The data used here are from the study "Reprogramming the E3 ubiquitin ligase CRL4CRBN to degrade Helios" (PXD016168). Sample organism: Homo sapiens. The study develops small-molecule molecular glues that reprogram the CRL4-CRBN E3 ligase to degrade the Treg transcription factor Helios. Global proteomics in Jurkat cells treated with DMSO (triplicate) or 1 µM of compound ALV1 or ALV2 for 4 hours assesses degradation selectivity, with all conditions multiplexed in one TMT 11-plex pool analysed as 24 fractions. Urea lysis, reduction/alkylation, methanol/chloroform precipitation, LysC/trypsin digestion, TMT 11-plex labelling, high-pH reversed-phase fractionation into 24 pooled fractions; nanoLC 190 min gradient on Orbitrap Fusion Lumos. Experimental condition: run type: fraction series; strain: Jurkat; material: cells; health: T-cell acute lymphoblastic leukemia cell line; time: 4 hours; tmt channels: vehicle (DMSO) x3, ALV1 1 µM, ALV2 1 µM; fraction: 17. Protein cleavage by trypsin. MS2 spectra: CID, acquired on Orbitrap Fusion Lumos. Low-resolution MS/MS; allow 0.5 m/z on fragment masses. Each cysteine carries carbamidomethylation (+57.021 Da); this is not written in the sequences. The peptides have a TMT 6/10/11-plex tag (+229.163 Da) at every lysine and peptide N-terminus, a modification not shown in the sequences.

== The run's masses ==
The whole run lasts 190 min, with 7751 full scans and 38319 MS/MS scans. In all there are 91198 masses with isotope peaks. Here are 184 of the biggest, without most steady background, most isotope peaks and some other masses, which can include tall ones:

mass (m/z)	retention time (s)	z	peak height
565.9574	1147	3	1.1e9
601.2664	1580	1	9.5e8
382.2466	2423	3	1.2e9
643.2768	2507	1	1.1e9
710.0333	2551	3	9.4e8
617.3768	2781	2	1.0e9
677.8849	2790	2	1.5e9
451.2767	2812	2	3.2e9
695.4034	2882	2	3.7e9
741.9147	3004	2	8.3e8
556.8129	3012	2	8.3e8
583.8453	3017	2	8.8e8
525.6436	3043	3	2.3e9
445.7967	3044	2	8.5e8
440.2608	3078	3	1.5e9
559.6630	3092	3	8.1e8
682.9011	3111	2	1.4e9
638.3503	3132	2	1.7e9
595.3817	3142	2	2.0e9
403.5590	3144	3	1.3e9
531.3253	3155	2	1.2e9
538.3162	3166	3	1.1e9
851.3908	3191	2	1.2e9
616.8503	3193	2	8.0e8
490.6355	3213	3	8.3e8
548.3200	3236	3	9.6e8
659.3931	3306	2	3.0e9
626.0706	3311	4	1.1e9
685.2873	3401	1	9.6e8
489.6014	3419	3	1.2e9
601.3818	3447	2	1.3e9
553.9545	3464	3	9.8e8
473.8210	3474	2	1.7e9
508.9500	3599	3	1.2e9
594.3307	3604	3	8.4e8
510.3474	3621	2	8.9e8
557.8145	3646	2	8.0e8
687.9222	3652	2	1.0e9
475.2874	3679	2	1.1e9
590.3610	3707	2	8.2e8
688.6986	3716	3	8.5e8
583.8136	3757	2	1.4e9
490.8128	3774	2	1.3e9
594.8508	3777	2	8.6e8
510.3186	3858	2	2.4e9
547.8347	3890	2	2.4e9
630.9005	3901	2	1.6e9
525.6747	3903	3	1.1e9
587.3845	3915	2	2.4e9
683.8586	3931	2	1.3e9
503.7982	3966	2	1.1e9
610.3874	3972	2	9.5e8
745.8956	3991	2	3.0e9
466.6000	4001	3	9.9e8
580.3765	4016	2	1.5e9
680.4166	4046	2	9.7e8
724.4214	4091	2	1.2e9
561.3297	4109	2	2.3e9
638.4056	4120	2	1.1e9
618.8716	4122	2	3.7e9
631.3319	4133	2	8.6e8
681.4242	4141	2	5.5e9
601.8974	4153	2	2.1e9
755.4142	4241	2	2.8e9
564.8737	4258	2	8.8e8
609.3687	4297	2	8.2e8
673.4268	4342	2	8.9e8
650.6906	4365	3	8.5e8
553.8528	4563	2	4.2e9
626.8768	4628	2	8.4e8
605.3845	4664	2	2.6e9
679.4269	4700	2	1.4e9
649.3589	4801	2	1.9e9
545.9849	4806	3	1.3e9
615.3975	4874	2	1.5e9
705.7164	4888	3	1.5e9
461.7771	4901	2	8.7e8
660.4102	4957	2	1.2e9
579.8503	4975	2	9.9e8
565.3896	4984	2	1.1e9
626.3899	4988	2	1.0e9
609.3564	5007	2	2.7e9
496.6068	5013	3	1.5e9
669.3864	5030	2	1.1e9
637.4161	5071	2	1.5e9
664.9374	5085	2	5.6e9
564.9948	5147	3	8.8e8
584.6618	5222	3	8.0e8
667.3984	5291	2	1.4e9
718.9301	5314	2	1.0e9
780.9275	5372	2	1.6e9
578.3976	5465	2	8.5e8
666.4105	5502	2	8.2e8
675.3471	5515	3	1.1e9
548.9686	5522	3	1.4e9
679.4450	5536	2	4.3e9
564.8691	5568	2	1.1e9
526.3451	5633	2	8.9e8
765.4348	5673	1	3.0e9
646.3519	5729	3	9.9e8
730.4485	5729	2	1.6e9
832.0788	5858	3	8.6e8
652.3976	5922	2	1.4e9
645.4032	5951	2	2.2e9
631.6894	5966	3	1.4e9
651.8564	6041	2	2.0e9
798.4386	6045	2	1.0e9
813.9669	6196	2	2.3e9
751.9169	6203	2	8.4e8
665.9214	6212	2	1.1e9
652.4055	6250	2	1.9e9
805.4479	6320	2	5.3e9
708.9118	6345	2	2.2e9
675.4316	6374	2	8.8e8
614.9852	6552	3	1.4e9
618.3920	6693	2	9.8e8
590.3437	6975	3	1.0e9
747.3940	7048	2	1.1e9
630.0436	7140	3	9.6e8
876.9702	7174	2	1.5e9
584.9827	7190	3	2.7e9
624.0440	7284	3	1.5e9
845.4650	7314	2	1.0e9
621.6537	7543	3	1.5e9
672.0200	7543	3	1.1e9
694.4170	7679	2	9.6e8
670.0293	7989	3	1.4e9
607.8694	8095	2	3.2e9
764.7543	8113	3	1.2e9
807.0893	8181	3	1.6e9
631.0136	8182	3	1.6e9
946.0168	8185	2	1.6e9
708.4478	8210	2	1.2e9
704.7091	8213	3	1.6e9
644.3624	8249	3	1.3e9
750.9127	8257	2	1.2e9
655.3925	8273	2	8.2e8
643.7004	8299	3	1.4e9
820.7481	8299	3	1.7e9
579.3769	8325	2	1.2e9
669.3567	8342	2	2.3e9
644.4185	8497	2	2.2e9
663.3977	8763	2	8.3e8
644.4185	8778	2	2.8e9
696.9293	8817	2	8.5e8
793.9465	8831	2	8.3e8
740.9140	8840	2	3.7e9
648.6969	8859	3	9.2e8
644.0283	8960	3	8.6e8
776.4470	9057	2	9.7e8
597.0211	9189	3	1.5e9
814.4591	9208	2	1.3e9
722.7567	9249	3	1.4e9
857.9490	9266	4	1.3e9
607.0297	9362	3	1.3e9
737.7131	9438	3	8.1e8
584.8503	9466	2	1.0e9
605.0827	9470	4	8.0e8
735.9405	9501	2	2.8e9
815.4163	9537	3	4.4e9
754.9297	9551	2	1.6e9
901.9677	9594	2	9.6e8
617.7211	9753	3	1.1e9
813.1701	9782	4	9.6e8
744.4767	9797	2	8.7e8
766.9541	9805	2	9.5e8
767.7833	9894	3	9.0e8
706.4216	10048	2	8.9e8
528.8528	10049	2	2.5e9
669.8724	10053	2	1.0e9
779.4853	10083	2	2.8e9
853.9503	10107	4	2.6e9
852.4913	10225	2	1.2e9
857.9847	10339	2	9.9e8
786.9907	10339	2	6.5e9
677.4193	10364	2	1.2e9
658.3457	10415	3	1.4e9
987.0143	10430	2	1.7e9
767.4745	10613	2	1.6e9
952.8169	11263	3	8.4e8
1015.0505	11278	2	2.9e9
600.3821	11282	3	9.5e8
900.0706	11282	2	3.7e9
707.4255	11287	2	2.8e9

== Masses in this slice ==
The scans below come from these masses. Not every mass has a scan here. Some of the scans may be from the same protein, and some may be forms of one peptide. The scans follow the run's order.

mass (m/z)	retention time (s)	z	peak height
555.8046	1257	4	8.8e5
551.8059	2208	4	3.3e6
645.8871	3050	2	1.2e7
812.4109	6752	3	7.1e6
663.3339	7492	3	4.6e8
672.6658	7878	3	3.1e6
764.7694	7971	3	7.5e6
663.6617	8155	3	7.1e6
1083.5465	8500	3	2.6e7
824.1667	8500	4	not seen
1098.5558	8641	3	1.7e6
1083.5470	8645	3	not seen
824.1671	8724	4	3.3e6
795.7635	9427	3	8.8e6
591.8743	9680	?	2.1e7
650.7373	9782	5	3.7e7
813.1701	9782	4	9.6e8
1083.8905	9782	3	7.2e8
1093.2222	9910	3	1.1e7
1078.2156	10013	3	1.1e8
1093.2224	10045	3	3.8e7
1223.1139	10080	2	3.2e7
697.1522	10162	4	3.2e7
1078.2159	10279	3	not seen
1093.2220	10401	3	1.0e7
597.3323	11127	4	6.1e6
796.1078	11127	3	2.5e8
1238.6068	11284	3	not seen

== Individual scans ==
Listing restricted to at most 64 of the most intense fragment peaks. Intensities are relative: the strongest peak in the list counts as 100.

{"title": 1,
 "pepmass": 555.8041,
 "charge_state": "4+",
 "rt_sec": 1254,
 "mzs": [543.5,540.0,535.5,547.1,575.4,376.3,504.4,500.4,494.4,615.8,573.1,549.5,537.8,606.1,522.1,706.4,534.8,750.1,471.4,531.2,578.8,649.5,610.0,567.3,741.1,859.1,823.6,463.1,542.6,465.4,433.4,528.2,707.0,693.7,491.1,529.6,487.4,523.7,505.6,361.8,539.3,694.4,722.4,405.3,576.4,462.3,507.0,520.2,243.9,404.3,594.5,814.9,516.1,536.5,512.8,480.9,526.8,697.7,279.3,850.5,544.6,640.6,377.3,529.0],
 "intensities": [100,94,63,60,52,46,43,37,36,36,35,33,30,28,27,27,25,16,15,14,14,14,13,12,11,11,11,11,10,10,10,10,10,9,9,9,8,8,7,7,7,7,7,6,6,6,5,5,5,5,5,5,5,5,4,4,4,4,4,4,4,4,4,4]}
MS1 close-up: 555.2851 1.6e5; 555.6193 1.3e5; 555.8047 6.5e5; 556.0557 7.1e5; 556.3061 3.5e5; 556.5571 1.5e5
Proposed sequence: RPVSYQHLSNSM[+15.9949]AQK
How sure: 99%
Fragment matches: 376.3 (y1), 377.3 (y1 13C), 433.4 (b9^3), 471.4 (b10^3), 500.4 (b11^3), 504.4 (y2), 505.6 (y2 13C), 547.1 (y12^3), 549.5 (b7^2 or b12^3), 573.1 (b13^3), 575.4 (y3), 576.4 (y3 13C), 606.1 (b8^2), 615.8 (b14^3), 649.5 (b9^2), 706.4 (b10^2), 722.4 (y4), 741.1 (b11-H2O^2), 750.1 (b11^2), 823.6 (b12^2), 859.1 (b13^2)

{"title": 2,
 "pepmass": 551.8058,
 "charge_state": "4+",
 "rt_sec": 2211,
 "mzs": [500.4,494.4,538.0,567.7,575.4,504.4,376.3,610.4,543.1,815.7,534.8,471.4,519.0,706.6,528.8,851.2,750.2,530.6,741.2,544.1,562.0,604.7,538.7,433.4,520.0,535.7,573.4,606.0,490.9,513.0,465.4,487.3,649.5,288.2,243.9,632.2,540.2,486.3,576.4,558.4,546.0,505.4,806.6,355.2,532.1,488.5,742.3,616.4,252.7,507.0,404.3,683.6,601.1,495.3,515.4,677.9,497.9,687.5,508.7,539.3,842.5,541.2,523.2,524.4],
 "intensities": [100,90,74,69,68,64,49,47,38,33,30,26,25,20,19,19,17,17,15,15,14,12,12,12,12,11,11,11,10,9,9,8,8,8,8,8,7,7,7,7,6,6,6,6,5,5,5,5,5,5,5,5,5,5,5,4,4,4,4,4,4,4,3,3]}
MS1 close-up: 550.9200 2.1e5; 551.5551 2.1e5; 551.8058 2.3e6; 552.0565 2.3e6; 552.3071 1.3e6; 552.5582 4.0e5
Compared with scan 1, the neutral mass is about 15.99 Da lighter. The peaks in common include that scan's b8^2, b9^2, b11^2, b11^3, y1, y2 and y3. Moved by the same mass, divided by the ion's charge: scan 1's b12^2 to 815.7, b13^2 to 851.2, b13^3 to 567.7, b14^3 to 610.4.
Proposed sequence: RPVSYQHLSNSMAQK
How sure: 99%
Fragment matches: 288.2 (y3^2), 376.3 (y1), 465.4 (b2-H2O), 487.3 (y2-NH3), 497.9 (y7^2), 500.4 (b11^3), 504.4 (y2), 505.4 (y2 13C), 513.0 (y11^3), 567.7 (b13^3), 575.4 (y3), 576.4 (y3 13C), 606.0 (b8^2), 610.4 (b14^3), 649.5 (b9^2), 706.6 (y4 or b10^2), 741.2 (b11-H2O^2), 750.2 (b11^2), 815.7 (b12^2), 851.2 (b13^2)

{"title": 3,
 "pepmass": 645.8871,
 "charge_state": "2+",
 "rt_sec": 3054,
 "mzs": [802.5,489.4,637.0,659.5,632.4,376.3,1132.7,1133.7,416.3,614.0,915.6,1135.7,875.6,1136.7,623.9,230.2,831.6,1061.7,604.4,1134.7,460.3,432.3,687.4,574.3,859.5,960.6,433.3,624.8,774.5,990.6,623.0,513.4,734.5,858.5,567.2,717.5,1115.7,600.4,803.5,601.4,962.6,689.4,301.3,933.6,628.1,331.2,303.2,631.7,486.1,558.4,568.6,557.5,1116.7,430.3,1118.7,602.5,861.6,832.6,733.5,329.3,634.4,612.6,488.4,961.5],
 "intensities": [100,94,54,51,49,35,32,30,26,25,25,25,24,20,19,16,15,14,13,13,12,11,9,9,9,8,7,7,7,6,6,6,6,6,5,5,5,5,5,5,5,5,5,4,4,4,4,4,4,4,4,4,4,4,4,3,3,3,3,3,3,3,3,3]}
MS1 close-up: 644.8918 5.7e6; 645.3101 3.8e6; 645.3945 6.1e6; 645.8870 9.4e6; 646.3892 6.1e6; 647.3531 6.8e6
Proposed sequence: TENIDIK
How sure: 99%
Fragment matches: 303.2 (a1), 331.2 (b1), 376.3 (y1), 416.3 (y5^2), 432.3 (a2), 460.3 (b2), 489.4 (y2), 574.3 (b3), 604.4 (y3), 637.0 (precursor-H2O^2), 687.4 (b4), 717.5 (y4), 802.5 (b5), 803.5 (b5 13C), 831.6 (y5), 832.6 (y5 13C), 915.6 (b6), 960.6 (y6), 961.5 (y6 13C)

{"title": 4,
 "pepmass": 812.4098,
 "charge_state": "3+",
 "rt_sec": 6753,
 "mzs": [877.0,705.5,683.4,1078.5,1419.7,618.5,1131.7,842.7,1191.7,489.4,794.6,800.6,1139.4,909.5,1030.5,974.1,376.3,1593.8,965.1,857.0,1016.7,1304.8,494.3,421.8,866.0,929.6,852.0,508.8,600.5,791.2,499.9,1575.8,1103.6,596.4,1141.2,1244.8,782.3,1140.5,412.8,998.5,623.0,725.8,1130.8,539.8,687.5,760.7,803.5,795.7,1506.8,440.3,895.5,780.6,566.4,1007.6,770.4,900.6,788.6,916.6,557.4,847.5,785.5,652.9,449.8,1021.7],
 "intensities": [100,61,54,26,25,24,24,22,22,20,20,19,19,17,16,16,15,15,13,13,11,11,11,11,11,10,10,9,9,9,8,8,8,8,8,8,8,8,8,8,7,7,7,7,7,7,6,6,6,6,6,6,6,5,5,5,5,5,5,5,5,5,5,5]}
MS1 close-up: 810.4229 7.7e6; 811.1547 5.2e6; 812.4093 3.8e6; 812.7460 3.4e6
Proposed sequence: PLCCSCALLDSSHSELK
How sure: 99%
Fragment matches: 376.3 (y1), 421.8 (y5^2), 440.3 (b2), 489.4 (y2), 508.8 (y7^2), 557.4 (y8-H2O^2), 566.4 (y8^2), 596.4 (b8^2), 600.5 (b3), 618.5 (y3), 623.0 (y9^2), 652.9 (b9^2), 687.5 (y4-H2O), 705.5 (y4), 788.6 (b12-H2O^2), 842.7 (y5), 847.5 (b5), 857.0 (b13-H2O^2), 866.0 (b13^2), 900.6 (b14-H2O^2), 909.5 (b14^2 or y14-H2O^2), 929.6 (y6), 965.1 (b15-H2O^2), 974.1 (b15^2), 998.5 (y15^2), 1007.6 (b6), 1016.7 (y7), 1021.7 (b16-H2O^2), 1030.5 (b16^2), 1078.5 (b7), 1131.7 (y8), 1191.7 (b8), 1244.8 (y9), 1304.8 (b9), 1419.7 (b10), 1506.8 (b11), 1575.8 (b12-H2O), 1593.8 (b12)

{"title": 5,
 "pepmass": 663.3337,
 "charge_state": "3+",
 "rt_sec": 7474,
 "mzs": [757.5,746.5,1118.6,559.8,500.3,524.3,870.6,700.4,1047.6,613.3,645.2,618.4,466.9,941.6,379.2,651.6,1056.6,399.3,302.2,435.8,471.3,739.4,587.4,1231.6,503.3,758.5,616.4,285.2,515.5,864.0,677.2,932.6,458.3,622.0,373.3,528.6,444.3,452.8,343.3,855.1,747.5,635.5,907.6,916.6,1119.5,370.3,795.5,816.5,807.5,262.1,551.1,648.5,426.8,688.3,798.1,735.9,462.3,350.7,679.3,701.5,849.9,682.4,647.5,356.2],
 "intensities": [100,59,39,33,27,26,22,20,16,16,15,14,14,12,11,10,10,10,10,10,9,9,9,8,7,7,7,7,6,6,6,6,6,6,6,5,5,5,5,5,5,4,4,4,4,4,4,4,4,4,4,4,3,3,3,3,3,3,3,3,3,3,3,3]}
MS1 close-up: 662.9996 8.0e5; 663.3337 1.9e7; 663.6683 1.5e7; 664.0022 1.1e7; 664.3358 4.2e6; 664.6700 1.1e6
Proposed sequence: ICDQWDALGSLTHSR
How sure: 99%
Fragment matches: 343.3 (b1), 370.3 (y7-H2O^2), 379.2 (y7^2), 399.3 (y3), 426.8 (y8-H2O^2), 435.8 (y8^2), 466.9 (b5^2), 471.3 (y9^2), 500.3 (y4), 503.3 (b2), 524.3 (b6^2), 559.8 (b7^2), 613.3 (y5), 616.4 (b8^2), 618.4 (b3), 622.0 (y11^2), 645.2 (b9^2), 682.4 (y6-H2O), 700.4 (y6), 701.5 (y6 13C), 735.9 (b11-H2O^2), 739.4 (y7-H2O), 746.5 (b4), 747.5 (b4 13C), 757.5 (y7), 758.5 (y7 13C), 795.5 (b12^2), 864.0 (b13^2), 870.6 (y8), 907.6 (b14^2), 932.6 (b5), 941.6 (y9), 1047.6 (b6), 1056.6 (y10), 1118.6 (b7), 1119.5 (b7 13C), 1231.6 (b8)

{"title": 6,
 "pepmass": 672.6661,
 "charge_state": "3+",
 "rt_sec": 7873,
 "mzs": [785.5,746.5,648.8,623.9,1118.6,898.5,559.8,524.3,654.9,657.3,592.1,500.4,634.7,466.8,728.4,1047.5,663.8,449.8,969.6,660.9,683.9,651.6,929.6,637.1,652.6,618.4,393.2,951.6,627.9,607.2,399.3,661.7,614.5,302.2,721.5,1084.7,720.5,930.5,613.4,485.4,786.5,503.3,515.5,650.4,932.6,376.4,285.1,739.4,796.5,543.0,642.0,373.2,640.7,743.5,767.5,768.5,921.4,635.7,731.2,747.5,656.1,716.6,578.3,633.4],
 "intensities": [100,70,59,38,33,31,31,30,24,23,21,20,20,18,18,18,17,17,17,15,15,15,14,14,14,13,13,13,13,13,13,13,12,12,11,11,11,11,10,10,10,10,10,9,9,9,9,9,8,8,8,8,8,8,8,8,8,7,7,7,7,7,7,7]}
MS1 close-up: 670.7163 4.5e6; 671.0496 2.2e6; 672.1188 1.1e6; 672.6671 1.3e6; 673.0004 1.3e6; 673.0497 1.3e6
Against scan 5, the neutral mass is about 28.00 Da heavier. Shared peaks include scan 5's b4, b5, b6, b7, b7^2, y3, y4 and y5. Moved by the same mass, divided by the ion's charge: scan 5's b14^2 to 921.4, y6 to 728.4, y7 to 785.5, y7^2 to 393.2, y8 to 898.5.
Proposed sequence: ICDQWDALGS[+27.9949]LTHSR
How sure: 90%
Fragment matches: 393.2 (y7^2), 399.3 (y3), 449.8 (y8^2), 485.4 (b2-H2O or y9^2), 500.4 (y4), 503.3 (b2), 543.0 (y10^2), 559.8 (b7^2), 613.4 (y5), 618.4 (b3), 728.4 (y6), 746.5 (b4), 747.5 (b4 13C), 767.5 (y7-H2O), 785.5 (y7), 786.5 (y7 13C), 898.5 (y8), 921.4 (b14^2), 932.6 (b5), 951.6 (y9-H2O), 969.6 (y9), 1047.5 (b6), 1084.7 (y10), 1118.6 (b7)

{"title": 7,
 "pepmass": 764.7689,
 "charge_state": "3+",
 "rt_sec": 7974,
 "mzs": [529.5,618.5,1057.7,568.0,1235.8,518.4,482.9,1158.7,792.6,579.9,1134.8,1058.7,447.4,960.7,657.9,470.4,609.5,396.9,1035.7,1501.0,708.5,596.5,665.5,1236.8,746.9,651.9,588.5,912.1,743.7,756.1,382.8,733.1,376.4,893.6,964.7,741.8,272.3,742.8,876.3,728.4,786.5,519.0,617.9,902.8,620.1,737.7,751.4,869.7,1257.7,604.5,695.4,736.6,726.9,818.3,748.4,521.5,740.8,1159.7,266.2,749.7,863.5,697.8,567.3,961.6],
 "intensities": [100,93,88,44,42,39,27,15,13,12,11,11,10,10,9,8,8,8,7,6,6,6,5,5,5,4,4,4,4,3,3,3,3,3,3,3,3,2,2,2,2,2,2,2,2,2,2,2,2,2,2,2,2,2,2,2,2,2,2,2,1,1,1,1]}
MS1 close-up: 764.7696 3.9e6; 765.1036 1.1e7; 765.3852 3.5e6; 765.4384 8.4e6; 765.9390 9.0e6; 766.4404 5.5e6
Proposed sequence: IGPPAVEAAVTPPAPPQPTPR
How sure: 99%
Fragment matches: 272.3 (y2), 396.9 (y7^2), 447.4 (b7^2), 470.4 (y4), 482.9 (b8^2), 518.4 (b9^2), 529.5 (y10^2), 568.0 (b10^2), 579.9 (y11^2), 609.5 (b11-H2O^2), 618.5 (b11^2), 657.9 (b12-H2O^2), 665.5 (b5), 756.1 (y15-H2O^2), 792.6 (y7), 863.5 (y8), 893.6 (b7), 912.1 (b17^2), 960.7 (y9), 961.6 (y9 13C), 964.7 (b8), 1035.7 (b9), 1057.7 (y10), 1058.7 (y10 13C), 1134.8 (b10), 1158.7 (y11), 1159.7 (y11 13C), 1235.8 (b11), 1236.8 (b11 13C), 1257.7 (y12), 1501.0 (b14)

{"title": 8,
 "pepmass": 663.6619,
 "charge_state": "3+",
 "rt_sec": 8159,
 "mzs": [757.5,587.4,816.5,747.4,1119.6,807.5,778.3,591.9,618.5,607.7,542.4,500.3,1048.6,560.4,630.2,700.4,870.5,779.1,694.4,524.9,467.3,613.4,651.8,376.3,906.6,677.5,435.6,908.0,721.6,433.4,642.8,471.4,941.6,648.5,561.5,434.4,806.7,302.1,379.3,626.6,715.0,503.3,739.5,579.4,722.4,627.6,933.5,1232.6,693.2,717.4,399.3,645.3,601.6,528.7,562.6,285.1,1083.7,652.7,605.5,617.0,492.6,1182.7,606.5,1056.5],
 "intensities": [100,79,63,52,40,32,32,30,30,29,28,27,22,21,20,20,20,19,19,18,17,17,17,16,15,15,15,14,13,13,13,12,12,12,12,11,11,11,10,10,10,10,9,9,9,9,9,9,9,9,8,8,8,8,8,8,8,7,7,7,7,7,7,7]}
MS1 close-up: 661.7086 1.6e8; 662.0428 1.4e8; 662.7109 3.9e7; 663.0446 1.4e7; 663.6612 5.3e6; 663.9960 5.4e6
Relative to scan 5, this peptide measures about 0.98 Da heavier. Recurring here: scan 5's y5, y6, y7, y7^2, y8, y9, y9^2 and y10.
Proposed sequence: ICDQ[+0.9840]WDALGSLTHSR
How sure: 99%
Fragment matches: 379.3 (y7^2), 399.3 (y3), 471.4 (y9^2), 500.3 (y4), 503.3 (b2), 528.7 (y10^2), 560.4 (b7^2), 613.4 (y5), 617.0 (b8^2), 618.5 (b3), 645.3 (b9^2), 677.5 (y12-H2O^2), 700.4 (y6), 739.5 (y7-H2O), 747.4 (b4), 757.5 (y7), 870.5 (y8), 908.0 (b14^2), 933.5 (b5), 941.6 (y9), 1048.6 (b6), 1056.5 (y10), 1119.6 (b7), 1232.6 (b8)

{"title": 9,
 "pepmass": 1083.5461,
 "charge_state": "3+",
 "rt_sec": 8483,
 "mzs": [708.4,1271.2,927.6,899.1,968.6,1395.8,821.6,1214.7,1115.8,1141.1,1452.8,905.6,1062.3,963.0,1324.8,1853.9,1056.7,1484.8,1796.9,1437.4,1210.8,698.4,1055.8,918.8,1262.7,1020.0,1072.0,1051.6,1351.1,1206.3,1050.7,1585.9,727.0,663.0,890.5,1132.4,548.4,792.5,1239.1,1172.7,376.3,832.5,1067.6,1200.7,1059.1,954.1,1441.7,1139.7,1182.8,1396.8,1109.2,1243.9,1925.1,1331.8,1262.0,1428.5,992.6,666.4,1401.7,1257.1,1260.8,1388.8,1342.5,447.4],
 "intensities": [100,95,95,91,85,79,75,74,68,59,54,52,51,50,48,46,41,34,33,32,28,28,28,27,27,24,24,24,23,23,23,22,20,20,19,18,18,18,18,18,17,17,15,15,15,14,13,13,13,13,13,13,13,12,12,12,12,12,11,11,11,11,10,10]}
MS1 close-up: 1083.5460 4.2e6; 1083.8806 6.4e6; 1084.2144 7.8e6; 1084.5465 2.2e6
Proposed sequence: HTGPGILSM[+15.9949]ANAGPNTN[-17.0265]GSQFFICTAK
How sure: 65%
Fragment matches: 376.3 (y1), 447.4 (y2), 548.4 (y3), 663.0 (b11^2), 698.4 (b12^2), 708.4 (y4), 727.0 (b13^2), 792.5 (b6), 821.6 (y5), 832.5 (b15^2), 899.1 (y14^2), 905.6 (b7), 927.6 (y15^2), 954.1 (y16-H2O^2), 963.0 (y16^2), 968.6 (y6), 992.6 (b8), 1020.0 (y17^2), 1055.8 (y18^2), 1067.6 (b20^2), 1115.8 (y7), 1139.7 (b9), 1141.1 (b21^2), 1172.7 (y20^2), 1210.8 (b10), 1214.7 (b22^2), 1243.9 (y8), 1271.2 (b23^2), 1324.8 (b11), 1351.1 (b24^2), 1395.8 (b12), 1396.8 (b12 13C), 1401.7 (b25^2), 1437.4 (b26^2), 1441.7 (y26^2), 1452.8 (b13), 1484.8 (y11), 1585.9 (y12), 1796.9 (y14), 1853.9 (y15), 1925.1 (y16)

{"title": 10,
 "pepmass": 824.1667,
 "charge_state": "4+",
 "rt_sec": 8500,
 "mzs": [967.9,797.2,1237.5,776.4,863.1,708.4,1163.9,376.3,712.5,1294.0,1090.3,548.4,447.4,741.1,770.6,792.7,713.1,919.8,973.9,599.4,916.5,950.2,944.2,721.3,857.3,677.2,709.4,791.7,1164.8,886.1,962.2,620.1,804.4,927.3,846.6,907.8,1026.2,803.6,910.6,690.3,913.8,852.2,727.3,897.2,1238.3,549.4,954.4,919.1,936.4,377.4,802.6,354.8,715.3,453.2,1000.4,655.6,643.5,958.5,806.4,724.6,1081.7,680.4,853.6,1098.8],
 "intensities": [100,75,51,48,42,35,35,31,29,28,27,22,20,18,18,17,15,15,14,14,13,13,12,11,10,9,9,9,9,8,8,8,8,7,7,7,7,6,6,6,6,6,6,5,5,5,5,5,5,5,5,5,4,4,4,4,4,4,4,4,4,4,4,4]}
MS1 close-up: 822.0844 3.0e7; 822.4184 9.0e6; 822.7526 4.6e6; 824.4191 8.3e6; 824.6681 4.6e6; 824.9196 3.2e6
Proposed sequence: HTGPGILS[+27.9949]M[+15.9949]ANAGPNTNGSQFFICTAK
How sure: 85%
Fragment matches: 354.8 (y4^2), 376.3 (y1), 377.4 (y1 13C), 447.4 (y2), 453.2 (b7^2), 548.4 (y3), 549.4 (y3 13C), 677.2 (b11^2), 690.3 (y4-H2O), 708.4 (y4), 709.4 (y4 13C), 712.5 (b12^2), 741.1 (b13^2), 803.6 (y5-H2O), 846.6 (b15^2), 897.2 (b16^2), 1026.2 (b19^2), 1090.3 (b20^2), 1163.9 (b21^2), 1237.5 (b22^2), 1294.0 (b23^2)

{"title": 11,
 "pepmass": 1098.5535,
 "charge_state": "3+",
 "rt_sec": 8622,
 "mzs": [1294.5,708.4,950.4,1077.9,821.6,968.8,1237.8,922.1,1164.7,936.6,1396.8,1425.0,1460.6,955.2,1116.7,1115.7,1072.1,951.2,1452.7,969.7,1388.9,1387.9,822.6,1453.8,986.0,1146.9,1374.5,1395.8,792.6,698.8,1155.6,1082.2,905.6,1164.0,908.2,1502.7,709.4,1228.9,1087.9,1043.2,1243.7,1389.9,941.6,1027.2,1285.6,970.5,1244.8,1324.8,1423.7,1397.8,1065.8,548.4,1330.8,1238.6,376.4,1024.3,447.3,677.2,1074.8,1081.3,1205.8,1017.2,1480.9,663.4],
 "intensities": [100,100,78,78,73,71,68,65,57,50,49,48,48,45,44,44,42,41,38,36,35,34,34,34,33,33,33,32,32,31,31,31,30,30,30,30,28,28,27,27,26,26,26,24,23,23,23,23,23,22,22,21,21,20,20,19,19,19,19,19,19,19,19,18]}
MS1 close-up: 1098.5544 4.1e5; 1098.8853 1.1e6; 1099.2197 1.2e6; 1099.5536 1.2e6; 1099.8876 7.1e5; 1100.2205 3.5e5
Proposed sequence: unidentified

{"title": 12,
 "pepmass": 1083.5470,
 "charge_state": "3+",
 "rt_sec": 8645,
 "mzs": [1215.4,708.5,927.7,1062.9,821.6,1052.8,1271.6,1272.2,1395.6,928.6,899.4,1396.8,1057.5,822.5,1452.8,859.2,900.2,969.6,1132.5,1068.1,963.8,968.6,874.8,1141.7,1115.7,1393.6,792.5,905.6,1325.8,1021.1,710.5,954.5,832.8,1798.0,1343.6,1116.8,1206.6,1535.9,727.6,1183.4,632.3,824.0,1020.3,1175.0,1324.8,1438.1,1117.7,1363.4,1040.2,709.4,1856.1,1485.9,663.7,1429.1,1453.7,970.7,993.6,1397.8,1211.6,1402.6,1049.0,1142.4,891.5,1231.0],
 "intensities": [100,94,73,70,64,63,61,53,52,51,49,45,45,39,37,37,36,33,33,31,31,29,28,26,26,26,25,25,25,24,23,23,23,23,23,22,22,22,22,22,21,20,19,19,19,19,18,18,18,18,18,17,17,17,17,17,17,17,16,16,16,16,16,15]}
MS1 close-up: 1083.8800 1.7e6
Proposed sequence: HTGPGILSM[+15.9949]ANAGPN[-17.0265]TNGSQFFICTAK
How sure: 30%
Fragment matches: 708.5 (y4), 709.4 (y4 13C), 792.5 (b6), 821.6 (y5), 822.5 (y5 13C), 824.0 (b15^2), 874.8 (b16^2), 899.4 (y14^2), 905.6 (b7), 927.7 (y15^2), 968.6 (y6), 1020.3 (y17^2), 1115.7 (y7), 1116.8 (y7 13C), 1271.6 (b23^2), 1324.8 (b11), 1395.6 (b12), 1396.8 (b12 13C), 1452.8 (b13), 1453.7 (b13 13C)

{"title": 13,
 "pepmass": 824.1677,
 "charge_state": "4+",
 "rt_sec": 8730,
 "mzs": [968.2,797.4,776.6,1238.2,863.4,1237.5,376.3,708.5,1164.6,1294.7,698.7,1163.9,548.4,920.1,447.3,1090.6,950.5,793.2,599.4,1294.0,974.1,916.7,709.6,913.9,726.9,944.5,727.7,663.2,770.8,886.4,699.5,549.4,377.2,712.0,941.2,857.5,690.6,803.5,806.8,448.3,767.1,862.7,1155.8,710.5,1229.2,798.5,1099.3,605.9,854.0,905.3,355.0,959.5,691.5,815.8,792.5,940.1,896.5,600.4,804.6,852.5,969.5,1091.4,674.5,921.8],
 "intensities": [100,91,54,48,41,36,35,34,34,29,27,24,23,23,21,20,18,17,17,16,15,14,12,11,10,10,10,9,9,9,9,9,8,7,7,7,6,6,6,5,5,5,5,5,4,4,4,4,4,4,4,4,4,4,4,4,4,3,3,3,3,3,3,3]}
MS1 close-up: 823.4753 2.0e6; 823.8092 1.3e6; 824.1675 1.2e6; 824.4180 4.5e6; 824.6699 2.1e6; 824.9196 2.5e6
Same precursor as scan 10, but 4 min later. A modification may sit on another residue here, which would move the fragments between the two sites. The peaks in common include that scan's b21^2, b22^2, b23^2, y1, y2, y3 and y4.
Proposed sequence: HTGPGILSM[+15.9949]ANAGPNTNGS[+27.9949]QFFICTAK
How sure: 60%
Other candidates: HTGPGILSM[+15.9949]ANAGPNT[+27.9949]NGSQFFICTAK - 20%
The site of the modification is ambiguous.
Fragment matches (best match): 376.3 (y1), 377.2 (y1 13C), 447.3 (y2), 448.3 (y2 13C), 548.4 (y3), 549.4 (y3 13C), 605.9 (b10^2), 663.2 (b11^2), 698.7 (b12^2), 708.5 (y4), 709.6 (y4 13C), 726.9 (b13^2), 792.5 (b6), 803.5 (y5-H2O), 804.6 (y5-H2O 13C), 940.1 (b17^2), 968.2 (b18^2 or y6), 1163.9 (b21^2), 1237.5 (b22^2), 1294.0 (b23^2)

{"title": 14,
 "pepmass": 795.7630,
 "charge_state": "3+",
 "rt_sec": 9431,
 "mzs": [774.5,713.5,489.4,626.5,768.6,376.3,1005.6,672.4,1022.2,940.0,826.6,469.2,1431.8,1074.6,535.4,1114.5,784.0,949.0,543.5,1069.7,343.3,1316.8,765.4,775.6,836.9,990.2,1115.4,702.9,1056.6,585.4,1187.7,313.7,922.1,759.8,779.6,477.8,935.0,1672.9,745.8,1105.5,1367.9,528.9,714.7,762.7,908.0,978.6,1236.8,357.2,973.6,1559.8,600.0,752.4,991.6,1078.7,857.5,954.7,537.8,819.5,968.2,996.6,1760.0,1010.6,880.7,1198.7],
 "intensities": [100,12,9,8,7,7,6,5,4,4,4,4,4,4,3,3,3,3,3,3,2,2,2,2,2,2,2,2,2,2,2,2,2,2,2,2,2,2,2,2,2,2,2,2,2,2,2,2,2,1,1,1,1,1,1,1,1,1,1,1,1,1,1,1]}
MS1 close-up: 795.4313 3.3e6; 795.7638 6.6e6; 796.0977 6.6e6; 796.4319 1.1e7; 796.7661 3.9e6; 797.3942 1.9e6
Proposed sequence: ISIEM[+15.9949]N[-17.0265]GTLEDQLSHLK
How sure: 70%
Fragment matches: 343.3 (b1), 376.3 (y1), 489.4 (y2), 535.4 (y7^2), 543.5 (b3), 585.4 (b9-H2O^2), 626.5 (y3), 672.4 (b4), 713.5 (y4), 714.7 (y4 13C), 784.0 (y12^2), 826.6 (y5), 836.9 (b13^2), 940.0 (b15-H2O^2), 949.0 (b15^2), 1005.6 (b16^2), 1022.2 (y16^2), 1056.6 (b8-H2O), 1069.7 (y7), 1074.6 (b8), 1187.7 (b9), 1198.7 (y8), 1316.8 (b10), 1431.8 (b11), 1559.8 (b12), 1672.9 (b13), 1760.0 (b14)

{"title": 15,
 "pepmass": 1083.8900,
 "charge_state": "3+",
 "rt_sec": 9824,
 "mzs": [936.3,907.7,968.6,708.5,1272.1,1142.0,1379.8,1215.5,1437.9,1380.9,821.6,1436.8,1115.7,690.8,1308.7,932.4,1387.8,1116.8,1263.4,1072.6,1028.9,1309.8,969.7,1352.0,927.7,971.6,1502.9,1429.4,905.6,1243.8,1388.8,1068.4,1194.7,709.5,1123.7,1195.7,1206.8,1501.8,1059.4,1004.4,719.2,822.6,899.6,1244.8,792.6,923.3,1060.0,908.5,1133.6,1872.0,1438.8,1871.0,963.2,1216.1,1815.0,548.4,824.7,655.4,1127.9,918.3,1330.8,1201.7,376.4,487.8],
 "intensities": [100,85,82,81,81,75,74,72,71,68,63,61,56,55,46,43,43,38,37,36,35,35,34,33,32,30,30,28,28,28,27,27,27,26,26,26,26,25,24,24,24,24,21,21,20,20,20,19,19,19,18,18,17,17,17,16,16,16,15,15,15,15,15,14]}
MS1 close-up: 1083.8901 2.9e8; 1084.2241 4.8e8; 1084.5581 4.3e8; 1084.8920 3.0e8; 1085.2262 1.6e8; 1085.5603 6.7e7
Compared with scan 10, this peptide measures about 43.99 Da lighter. The peaks in common include that scan's y1, y3 and y4. Moved by the same mass, divided by the ion's charge: that scan's b12^2 to 690.8, b13^2 to 719.2, b15^2 to 824.7, b19^2 to 1004.4, b20^2 to 1068.4.
Proposed sequence: HTGPGILSMANAGPNTNGSQFFICTAK
How sure: 99%
Fragment matches: 376.4 (y1), 548.4 (y3), 690.8 (b12^2), 708.5 (y4), 709.5 (y4 13C), 719.2 (b13^2), 792.6 (b6), 821.6 (y5), 822.6 (y5 13C), 824.7 (b15^2), 905.6 (b7), 907.7 (y14^2), 923.3 (b17-H2O^2), 932.4 (b17^2), 936.3 (y15^2), 968.6 (y6), 969.7 (y6 13C), 971.6 (y16^2), 1004.4 (b19^2), 1028.9 (y17^2), 1059.4 (b20-H2O^2), 1068.4 (b20^2), 1115.7 (y7), 1116.8 (y7 13C), 1123.7 (b9), 1142.0 (b21^2), 1194.7 (b10), 1195.7 (b10 13C), 1215.5 (b22^2), 1243.8 (y8), 1244.8 (y8 13C), 1272.1 (b23^2), 1308.7 (b11), 1309.8 (b11 13C), 1330.8 (y9), 1352.0 (b24^2), 1379.8 (b12), 1380.9 (b12 13C), 1387.8 (y10), 1388.8 (y10 13C), 1436.8 (b13), 1437.9 (b26^2), 1501.8 (y11), 1871.0 (y15), 1872.0 (y15 13C)

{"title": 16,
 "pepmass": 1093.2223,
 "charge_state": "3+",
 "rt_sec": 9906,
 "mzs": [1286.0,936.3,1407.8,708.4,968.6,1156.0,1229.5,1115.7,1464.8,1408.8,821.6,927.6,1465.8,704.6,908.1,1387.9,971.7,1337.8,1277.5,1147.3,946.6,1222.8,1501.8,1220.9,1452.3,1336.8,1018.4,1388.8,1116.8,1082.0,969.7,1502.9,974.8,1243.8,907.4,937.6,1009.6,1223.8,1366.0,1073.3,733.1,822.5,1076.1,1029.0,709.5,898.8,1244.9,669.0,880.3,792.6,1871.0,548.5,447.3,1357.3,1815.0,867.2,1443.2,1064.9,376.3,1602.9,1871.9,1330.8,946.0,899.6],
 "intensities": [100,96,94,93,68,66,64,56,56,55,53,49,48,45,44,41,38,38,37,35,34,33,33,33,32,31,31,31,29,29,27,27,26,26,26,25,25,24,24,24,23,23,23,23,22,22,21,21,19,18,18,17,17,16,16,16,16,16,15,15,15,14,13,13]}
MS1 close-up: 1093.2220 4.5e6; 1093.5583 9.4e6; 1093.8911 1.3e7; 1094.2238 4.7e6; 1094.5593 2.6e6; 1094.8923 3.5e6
Relative to scan 10, this peptide measures about 15.99 Da lighter. Shared peaks include scan 10's y1, y2, y3 and y4. Moved by the same mass, divided by the ion's charge: that scan's b11^2 to 669.0, b12^2 to 704.6, b13^2 to 733.1, b19^2 to 1018.4, b20^2 to 1082.0.
Proposed sequence: HTGPGILS[+27.9949]MANAGPNTNGSQFFICTAK
How sure: 80%
Fragment matches: 376.3 (y1), 447.3 (y2), 548.5 (y3), 669.0 (b11^2), 704.6 (b12^2), 708.4 (y4), 709.5 (y4 13C), 733.1 (b13^2), 792.6 (b6), 821.6 (y5), 822.5 (y5 13C), 907.4 (y14^2), 936.3 (y15^2), 946.0 (b17^2), 968.6 (y6), 969.7 (y6 13C), 971.7 (y16^2), 974.8 (b18^2), 1018.4 (b19^2), 1073.3 (b20-H2O^2), 1082.0 (b20^2), 1115.7 (y7), 1116.8 (y7 13C), 1156.0 (b21^2), 1222.8 (b10), 1223.8 (b10 13C), 1229.5 (b22^2), 1243.8 (y8), 1244.9 (y8 13C), 1286.0 (b23^2), 1330.8 (y9), 1336.8 (b11), 1366.0 (b24^2), 1387.9 (y10), 1388.8 (y10 13C), 1407.8 (b12), 1408.8 (b12 13C), 1464.8 (b13), 1465.8 (b13 13C), 1501.8 (y11), 1502.9 (y11 13C), 1602.9 (y12), 1871.0 (y15), 1871.9 (y15 13C)

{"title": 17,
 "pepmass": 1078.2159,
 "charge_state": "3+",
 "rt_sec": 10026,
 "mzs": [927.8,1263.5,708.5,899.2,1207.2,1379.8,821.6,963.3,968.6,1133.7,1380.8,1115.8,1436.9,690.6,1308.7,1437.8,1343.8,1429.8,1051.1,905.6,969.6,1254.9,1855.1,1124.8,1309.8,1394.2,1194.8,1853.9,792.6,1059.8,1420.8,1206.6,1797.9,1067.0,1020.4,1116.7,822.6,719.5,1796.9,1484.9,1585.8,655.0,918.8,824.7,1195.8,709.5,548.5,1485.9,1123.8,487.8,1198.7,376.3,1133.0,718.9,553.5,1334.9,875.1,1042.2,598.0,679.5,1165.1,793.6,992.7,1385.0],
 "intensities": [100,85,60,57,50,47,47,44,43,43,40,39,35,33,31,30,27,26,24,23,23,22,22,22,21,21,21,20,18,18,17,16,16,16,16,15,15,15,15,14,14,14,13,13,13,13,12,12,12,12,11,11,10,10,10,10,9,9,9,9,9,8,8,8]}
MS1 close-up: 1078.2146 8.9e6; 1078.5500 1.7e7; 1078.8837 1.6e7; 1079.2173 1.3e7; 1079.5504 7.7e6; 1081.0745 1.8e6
Against scan 15, the neutral mass is about 17.02 Da lighter. The peaks in common include scan 15's b13^2, b15^2, y1, y3, y4, y5, y6 and y7. Shifted by that mass, divided by the ion's charge: that scan's b20^2 to 1059.8, b21^2 to 1133.0, b22^2 to 1206.6, b23^2 to 1263.5, y11 to 1484.9.
Proposed sequence: HTGPGILSMANAGPNTN[-17.0265]GSQFFICTAK
How sure: 55%
Other candidates: HTGPGILSMANAGPNTNGSQ[-17.0265]FFICTAK - 15%
The site of the modification is ambiguous.
Fragment matches (best match): 376.3 (y1), 548.5 (y3), 598.0 (b10^2), 655.0 (b11^2), 679.5 (b5), 690.6 (b12^2), 708.5 (y4), 709.5 (y4 13C), 718.9 (b13^2), 792.6 (b6), 793.6 (b6 13C), 821.6 (y5), 822.6 (y5 13C), 824.7 (b15^2), 875.1 (b16^2), 899.2 (y14^2), 905.6 (b7), 918.8 (y15-H2O^2), 927.8 (y15^2), 963.3 (y16^2), 968.6 (y6), 969.6 (y6 13C), 992.7 (b8), 1020.4 (y17^2), 1059.8 (b20^2), 1115.8 (y7), 1116.7 (y7 13C), 1123.8 (b9), 1133.0 (b21^2), 1194.8 (b10), 1195.8 (b10 13C), 1206.6 (b22^2), 1263.5 (b23^2), 1308.7 (b11), 1309.8 (b11 13C), 1379.8 (b12), 1380.8 (b12 13C), 1436.9 (b13), 1437.8 (b13 13C), 1484.9 (y11), 1485.9 (y11 13C), 1585.8 (y12), 1796.9 (y14), 1797.9 (y14 13C), 1853.9 (y15), 1855.1 (y15 13C)

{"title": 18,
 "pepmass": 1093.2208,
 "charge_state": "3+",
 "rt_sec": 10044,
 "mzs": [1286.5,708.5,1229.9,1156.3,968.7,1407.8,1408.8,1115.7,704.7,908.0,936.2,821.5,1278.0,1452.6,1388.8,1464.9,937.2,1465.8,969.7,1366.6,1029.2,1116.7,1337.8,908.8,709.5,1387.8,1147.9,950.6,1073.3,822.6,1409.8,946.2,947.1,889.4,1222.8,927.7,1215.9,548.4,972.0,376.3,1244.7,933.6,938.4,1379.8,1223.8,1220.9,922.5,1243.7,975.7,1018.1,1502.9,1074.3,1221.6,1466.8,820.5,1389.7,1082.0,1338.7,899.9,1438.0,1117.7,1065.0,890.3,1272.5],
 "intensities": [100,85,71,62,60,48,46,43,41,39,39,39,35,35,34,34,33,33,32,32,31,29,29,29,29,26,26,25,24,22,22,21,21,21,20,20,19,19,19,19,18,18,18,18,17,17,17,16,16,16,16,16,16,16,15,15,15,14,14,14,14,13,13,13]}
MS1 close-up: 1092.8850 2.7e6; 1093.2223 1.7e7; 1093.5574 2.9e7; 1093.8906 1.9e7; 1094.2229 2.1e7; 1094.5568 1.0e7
Compared with scan 10, the neutral mass is about 16.00 Da lighter. Shared peaks include that scan's y1, y3 and y4. Shifted by that mass, divided by the ion's charge: scan 10's b12^2 to 704.7, b16^2 to 889.4, b19^2 to 1018.1.
Proposed sequence: HT[+27.9949]GPGILSMANAGPNTNGSQFFICTAK
How sure: 65%
Other candidates: HTGPGILS[+27.9949]MANAGPNTNGSQFFICTAK - 15%
The site of the modification is ambiguous.
Fragment matches (best match): 376.3 (y1), 548.4 (y3), 704.7 (b12^2), 708.5 (y4), 709.5 (y4 13C), 820.5 (b6), 821.5 (y5), 822.6 (y5 13C), 889.4 (b16^2), 908.0 (y14^2), 933.6 (b7), 936.2 (y15^2), 946.2 (b17^2), 950.6 (y6-H2O), 968.7 (y6), 969.7 (y6 13C), 1018.1 (b19^2), 1073.3 (b20-H2O^2), 1115.7 (y7), 1116.7 (y7 13C), 1222.8 (b10), 1223.8 (b10 13C), 1229.9 (y21^2), 1243.7 (y8), 1286.5 (y22^2), 1379.8 (a12), 1387.8 (y10), 1407.8 (b12), 1408.8 (b12 13C), 1464.9 (b13), 1465.8 (b13 13C)

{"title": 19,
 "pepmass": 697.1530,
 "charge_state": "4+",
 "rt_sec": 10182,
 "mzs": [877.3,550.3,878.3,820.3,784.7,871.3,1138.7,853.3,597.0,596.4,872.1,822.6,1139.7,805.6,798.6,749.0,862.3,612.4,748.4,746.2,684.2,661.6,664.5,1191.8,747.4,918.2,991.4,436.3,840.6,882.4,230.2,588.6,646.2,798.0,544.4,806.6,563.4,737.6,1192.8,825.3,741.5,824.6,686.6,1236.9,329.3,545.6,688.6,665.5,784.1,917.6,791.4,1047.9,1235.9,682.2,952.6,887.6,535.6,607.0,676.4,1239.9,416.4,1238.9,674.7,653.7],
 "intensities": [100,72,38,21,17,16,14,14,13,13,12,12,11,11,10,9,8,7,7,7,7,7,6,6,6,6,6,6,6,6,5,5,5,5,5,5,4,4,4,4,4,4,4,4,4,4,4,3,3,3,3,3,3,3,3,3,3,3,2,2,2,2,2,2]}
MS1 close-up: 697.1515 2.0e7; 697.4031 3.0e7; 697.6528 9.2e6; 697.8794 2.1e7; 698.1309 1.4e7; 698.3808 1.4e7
Proposed sequence: VSFELFADKVPKTAENFR
How sure: 99%
Fragment matches: 329.3 (b1), 416.4 (b2), 436.3 (y3), 550.3 (y10^3), 563.4 (b3), 596.4 (y8^2), 646.2 (y9^2), 737.6 (y6), 798.0 (b10^2), 805.6 (b5), 806.6 (b5 13C), 820.3 (y17^3), 822.6 (b16^3), 824.6 (y10^2), 871.3 (b17^3), 882.4 (y11^2), 917.6 (y12^2), 952.6 (b6), 991.4 (y13^2), 1047.9 (y14^2), 1138.7 (b8), 1139.7 (b8 13C), 1191.8 (y8), 1192.8 (y8 13C)

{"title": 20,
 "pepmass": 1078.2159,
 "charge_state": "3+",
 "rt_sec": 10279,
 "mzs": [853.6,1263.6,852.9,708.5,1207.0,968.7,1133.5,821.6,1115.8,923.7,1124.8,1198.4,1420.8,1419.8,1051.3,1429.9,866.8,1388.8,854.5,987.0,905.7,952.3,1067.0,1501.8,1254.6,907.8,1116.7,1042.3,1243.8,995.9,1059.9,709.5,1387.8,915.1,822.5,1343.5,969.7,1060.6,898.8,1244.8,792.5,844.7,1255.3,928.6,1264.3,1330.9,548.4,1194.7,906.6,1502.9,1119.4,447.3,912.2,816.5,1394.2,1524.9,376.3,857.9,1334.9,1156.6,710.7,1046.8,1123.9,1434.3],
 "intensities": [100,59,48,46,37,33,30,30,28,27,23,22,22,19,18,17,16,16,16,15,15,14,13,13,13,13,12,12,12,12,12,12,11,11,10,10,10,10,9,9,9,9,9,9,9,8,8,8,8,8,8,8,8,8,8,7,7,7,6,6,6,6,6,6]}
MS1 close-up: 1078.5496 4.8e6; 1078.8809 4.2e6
Proposed sequence: HTGPGILSMAN[-17.0265]AGPNTNGSQFFICTAK
How sure: 40%
Other candidates: HTGPGILSMANAGPN[-17.0265]TNGSQFFICTAK - 30%
The site of the modification is ambiguous.
Fragment matches (best match): 376.3 (y1), 447.3 (y2), 548.4 (y3), 708.5 (y4), 709.5 (y4 13C), 792.5 (b6), 821.6 (y5), 822.5 (y5 13C), 866.8 (b16^2), 905.7 (b7), 906.6 (b7 13C), 907.8 (y14^2), 923.7 (b17^2), 952.3 (b18^2), 968.7 (y6), 969.7 (y6 13C), 995.9 (b19^2), 1046.8 (y18-H2O^2), 1059.9 (b20^2), 1115.8 (y7), 1116.7 (y7 13C), 1133.5 (b21^2), 1194.7 (b10), 1207.0 (b22^2), 1243.8 (y8), 1244.8 (y8 13C), 1263.6 (b23^2), 1330.9 (y9), 1343.5 (b24^2), 1387.8 (y10), 1419.8 (b13), 1501.8 (y11), 1502.9 (y11 13C)

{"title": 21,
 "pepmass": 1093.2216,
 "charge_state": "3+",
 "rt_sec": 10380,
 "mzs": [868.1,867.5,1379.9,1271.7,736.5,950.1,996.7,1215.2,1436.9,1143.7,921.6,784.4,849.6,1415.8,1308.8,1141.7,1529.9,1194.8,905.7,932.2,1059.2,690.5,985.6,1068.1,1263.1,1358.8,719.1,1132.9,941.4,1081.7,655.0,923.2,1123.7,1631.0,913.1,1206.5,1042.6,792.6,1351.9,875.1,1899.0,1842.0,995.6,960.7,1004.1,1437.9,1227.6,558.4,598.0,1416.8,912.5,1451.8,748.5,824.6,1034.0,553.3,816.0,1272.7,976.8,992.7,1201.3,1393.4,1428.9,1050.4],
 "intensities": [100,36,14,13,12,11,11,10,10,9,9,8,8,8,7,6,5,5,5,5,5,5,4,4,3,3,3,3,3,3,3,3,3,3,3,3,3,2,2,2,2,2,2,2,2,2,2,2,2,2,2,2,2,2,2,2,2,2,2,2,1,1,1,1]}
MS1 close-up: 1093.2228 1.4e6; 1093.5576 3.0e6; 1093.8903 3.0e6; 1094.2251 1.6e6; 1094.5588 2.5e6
Compared with scan 15, the neutral mass is about 27.99 Da heavier. Shared peaks include that scan's b12^2, b13, b13^2, b17^2, b19^2, b20^2, b21^2 and b22^2. Shifted by that mass: that scan's y4 to 736.5, y5 to 849.6, y6 to 996.7, y7 to 1143.7, y9 to 1358.8.
Proposed sequence: HTGPGILSMANAGPNTNGSQFFICT[+27.9949]AK
How sure: 90%
Fragment matches: 655.0 (b11^2), 690.5 (b12^2), 719.1 (b13^2), 736.5 (y4), 792.6 (b6), 849.6 (y5), 875.1 (b16^2), 905.7 (b7), 921.6 (y14^2), 923.2 (b17-H2O^2), 932.2 (b17^2), 950.1 (y15^2), 960.7 (b18^2), 985.6 (y16^2), 992.7 (b8), 996.7 (y6), 1004.1 (b19^2), 1042.6 (y17^2), 1059.2 (b20-H2O^2), 1068.1 (b20^2), 1123.7 (b9), 1141.7 (b21^2), 1143.7 (y7), 1194.8 (b10), 1215.2 (b22^2), 1271.7 (y8 or b23^2), 1308.8 (b11), 1358.8 (y9), 1379.9 (b12), 1415.8 (y10), 1416.8 (y10 13C), 1436.9 (b13), 1437.9 (b13 13C), 1529.9 (y11), 1631.0 (y12), 1842.0 (y14), 1899.0 (y15)

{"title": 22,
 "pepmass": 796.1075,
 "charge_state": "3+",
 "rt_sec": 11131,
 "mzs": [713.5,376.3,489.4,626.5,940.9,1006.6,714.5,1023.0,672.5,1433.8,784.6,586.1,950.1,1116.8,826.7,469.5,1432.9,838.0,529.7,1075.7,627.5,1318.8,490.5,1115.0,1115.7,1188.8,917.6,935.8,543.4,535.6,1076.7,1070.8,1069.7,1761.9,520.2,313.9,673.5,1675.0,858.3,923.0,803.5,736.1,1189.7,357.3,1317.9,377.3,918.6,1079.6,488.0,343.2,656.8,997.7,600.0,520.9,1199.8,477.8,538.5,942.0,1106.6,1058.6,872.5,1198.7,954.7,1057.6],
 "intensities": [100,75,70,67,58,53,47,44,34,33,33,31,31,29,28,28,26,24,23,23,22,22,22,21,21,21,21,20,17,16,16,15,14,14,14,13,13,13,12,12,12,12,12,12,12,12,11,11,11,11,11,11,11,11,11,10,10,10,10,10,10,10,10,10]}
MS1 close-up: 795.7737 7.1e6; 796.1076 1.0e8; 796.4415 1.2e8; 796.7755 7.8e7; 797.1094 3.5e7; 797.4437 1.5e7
Proposed sequence: ISIEMNGTLEDQLSHLK
How sure: 99%
Fragment matches: 313.9 (y3^2), 343.2 (b1), 357.3 (y4^2), 376.3 (y1), 377.3 (y1 13C), 477.8 (y6^2), 488.0 (b7^2), 489.4 (y2), 490.5 (y2 13C), 535.6 (y7^2), 538.5 (b8^2), 543.4 (b3), 586.1 (b9-H2O^2), 600.0 (y8^2), 626.5 (y3), 627.5 (y3 13C), 656.8 (y9^2), 672.5 (b4), 673.5 (b4 13C), 713.5 (y4), 714.5 (y4 13C), 803.5 (b5), 826.7 (y5), 858.3 (y13^2), 917.6 (b6), 918.6 (b6 13C), 954.7 (y6), 1023.0 (y16^2), 1057.6 (b8-H2O), 1058.6 (b8-NH3), 1069.7 (y7), 1075.7 (b8), 1076.7 (b8 13C), 1188.8 (b9), 1189.7 (b9 13C), 1198.7 (y8), 1317.9 (b10), 1432.9 (b11)

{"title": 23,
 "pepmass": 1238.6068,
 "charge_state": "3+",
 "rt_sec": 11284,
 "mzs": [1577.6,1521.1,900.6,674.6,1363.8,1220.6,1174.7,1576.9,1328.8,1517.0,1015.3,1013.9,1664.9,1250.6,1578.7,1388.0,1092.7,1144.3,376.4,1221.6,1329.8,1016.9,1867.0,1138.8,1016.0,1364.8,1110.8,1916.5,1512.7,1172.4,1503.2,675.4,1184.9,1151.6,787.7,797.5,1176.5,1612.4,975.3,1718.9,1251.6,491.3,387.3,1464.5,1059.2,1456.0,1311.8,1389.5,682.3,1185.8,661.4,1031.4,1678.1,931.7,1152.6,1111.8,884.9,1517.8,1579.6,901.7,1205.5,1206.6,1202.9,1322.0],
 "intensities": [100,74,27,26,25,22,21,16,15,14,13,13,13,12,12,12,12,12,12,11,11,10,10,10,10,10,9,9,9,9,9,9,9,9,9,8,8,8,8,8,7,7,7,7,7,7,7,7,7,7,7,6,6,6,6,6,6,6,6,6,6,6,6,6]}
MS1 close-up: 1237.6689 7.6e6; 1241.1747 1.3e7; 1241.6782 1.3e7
Proposed sequence: GFDPFMNLVIDECVEMATSGQQNNIGMVVIR
How sure: 90%
Fragment matches: 387.3 (y3), 674.6 (y6), 787.7 (y7), 1151.6 (b8), 1152.6 (b8 13C), 1176.5 (y21^2), 1184.9 (b19-H2O^2), 1250.6 (b9), 1251.6 (b9 13C), 1311.8 (y12-NH3), 1328.8 (y12), 1329.8 (y12 13C), 1363.8 (b10), 1364.8 (b10 13C), 1464.5 (b24^2), 1517.0 (y14), 1517.8 (y14 13C), 1521.1 (b25^2), 1718.9 (y16), 1867.0 (b14)

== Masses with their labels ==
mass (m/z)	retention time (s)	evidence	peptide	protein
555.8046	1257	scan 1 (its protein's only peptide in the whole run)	RPVSYQHLSNSM[+15.9949]AQK	ZNF217 (rests on one peptide)
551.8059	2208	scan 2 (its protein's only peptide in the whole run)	RPVSYQHLSNSMAQK	ZNF217 (rests on one peptide)
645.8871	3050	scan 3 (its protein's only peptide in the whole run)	TENIDIK	GGPS1 (rests on one peptide)
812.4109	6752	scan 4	PLCCSCALLDSSHSELK	PML
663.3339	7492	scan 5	ICDQWDALGSLTHSR	ACTN4
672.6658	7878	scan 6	ICDQWDALGS[+27.9949]LTHSR	ACTN4
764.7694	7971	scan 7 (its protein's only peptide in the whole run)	IGPPAVEAAVTPPAPPQPTPR	SP2 (rests on one peptide)
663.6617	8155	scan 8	ICDQ[+0.9840]WDALGSLTHSR	ACTN4
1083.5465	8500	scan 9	HTGPGILSM[+15.9949]ANAGPNTN[-17.0265]GSQFFICTAK (uncertain)	PPIA, if the peptide is right
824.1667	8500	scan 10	HTGPGILS[+27.9949]M[+15.9949]ANAGPNTNGSQFFICTAK	PPIA
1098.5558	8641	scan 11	unassigned	-
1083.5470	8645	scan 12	HTGPGILSM[+15.9949]ANAGPN[-17.0265]TNGSQFFICTAK (only a guess)	PPIA, if the peptide is right
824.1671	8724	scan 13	HTGPGILSM[+15.9949]ANAGPNTNGS[+27.9949]QFFICTAK (site uncertain)	PPIA
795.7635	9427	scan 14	ISIEM[+15.9949]N[-17.0265]GTLEDQLSHLK (uncertain)	ACTN4, if the peptide is right
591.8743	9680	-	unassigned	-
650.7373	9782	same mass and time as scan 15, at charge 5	HTGPGILSMANAGPNTNGSQFFICTAK	PPIA
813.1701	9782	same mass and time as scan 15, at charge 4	HTGPGILSMANAGPNTNGSQFFICTAK	PPIA
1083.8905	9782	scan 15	HTGPGILSMANAGPNTNGSQFFICTAK	PPIA
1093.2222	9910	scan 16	HTGPGILS[+27.9949]MANAGPNTNGSQFFICTAK (uncertain)	PPIA, if the peptide is right
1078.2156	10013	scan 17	HTGPGILSMANAGPNTN[-17.0265]GSQFFICTAK (uncertain)	PPIA, if the peptide is right
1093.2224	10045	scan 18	HT[+27.9949]GPGILSMANAGPNTNGSQFFICTAK (uncertain)	PPIA, if the peptide is right
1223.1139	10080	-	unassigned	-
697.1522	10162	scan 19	VSFELFADKVPKTAENFR	PPIA
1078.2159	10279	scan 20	HTGPGILSMAN[-17.0265]AGPNTNGSQFFICTAK (only a guess)	PPIA, if the peptide is right
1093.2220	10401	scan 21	HTGPGILSMANAGPNTNGSQFFICT[+27.9949]AK	PPIA
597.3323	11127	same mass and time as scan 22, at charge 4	ISIEMNGTLEDQLSHLK	ACTN4
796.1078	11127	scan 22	ISIEMNGTLEDQLSHLK	ACTN4
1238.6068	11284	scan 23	GFDPFMNLVIDECVEMATSGQQNNIGMVVIR	SNRPG

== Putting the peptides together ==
- Scans 5, 6, 8 and 22: 2 peptides of Alpha-actinin-4 (ACTN4, O43707). These scans cover residues 498-512 and 675-691 of its 911 residues. Scan 14 may belong here too.
- Scans 10, 13, 15, 19 and 21: 2 peptides of Peptidyl-prolyl cis-trans isomerase A (PPIA, P62937). These scans cover residues 20-37 and 92-118 of its 165 residues. Scans 9, 12, 16, 17, 18 and 20 may belong here too.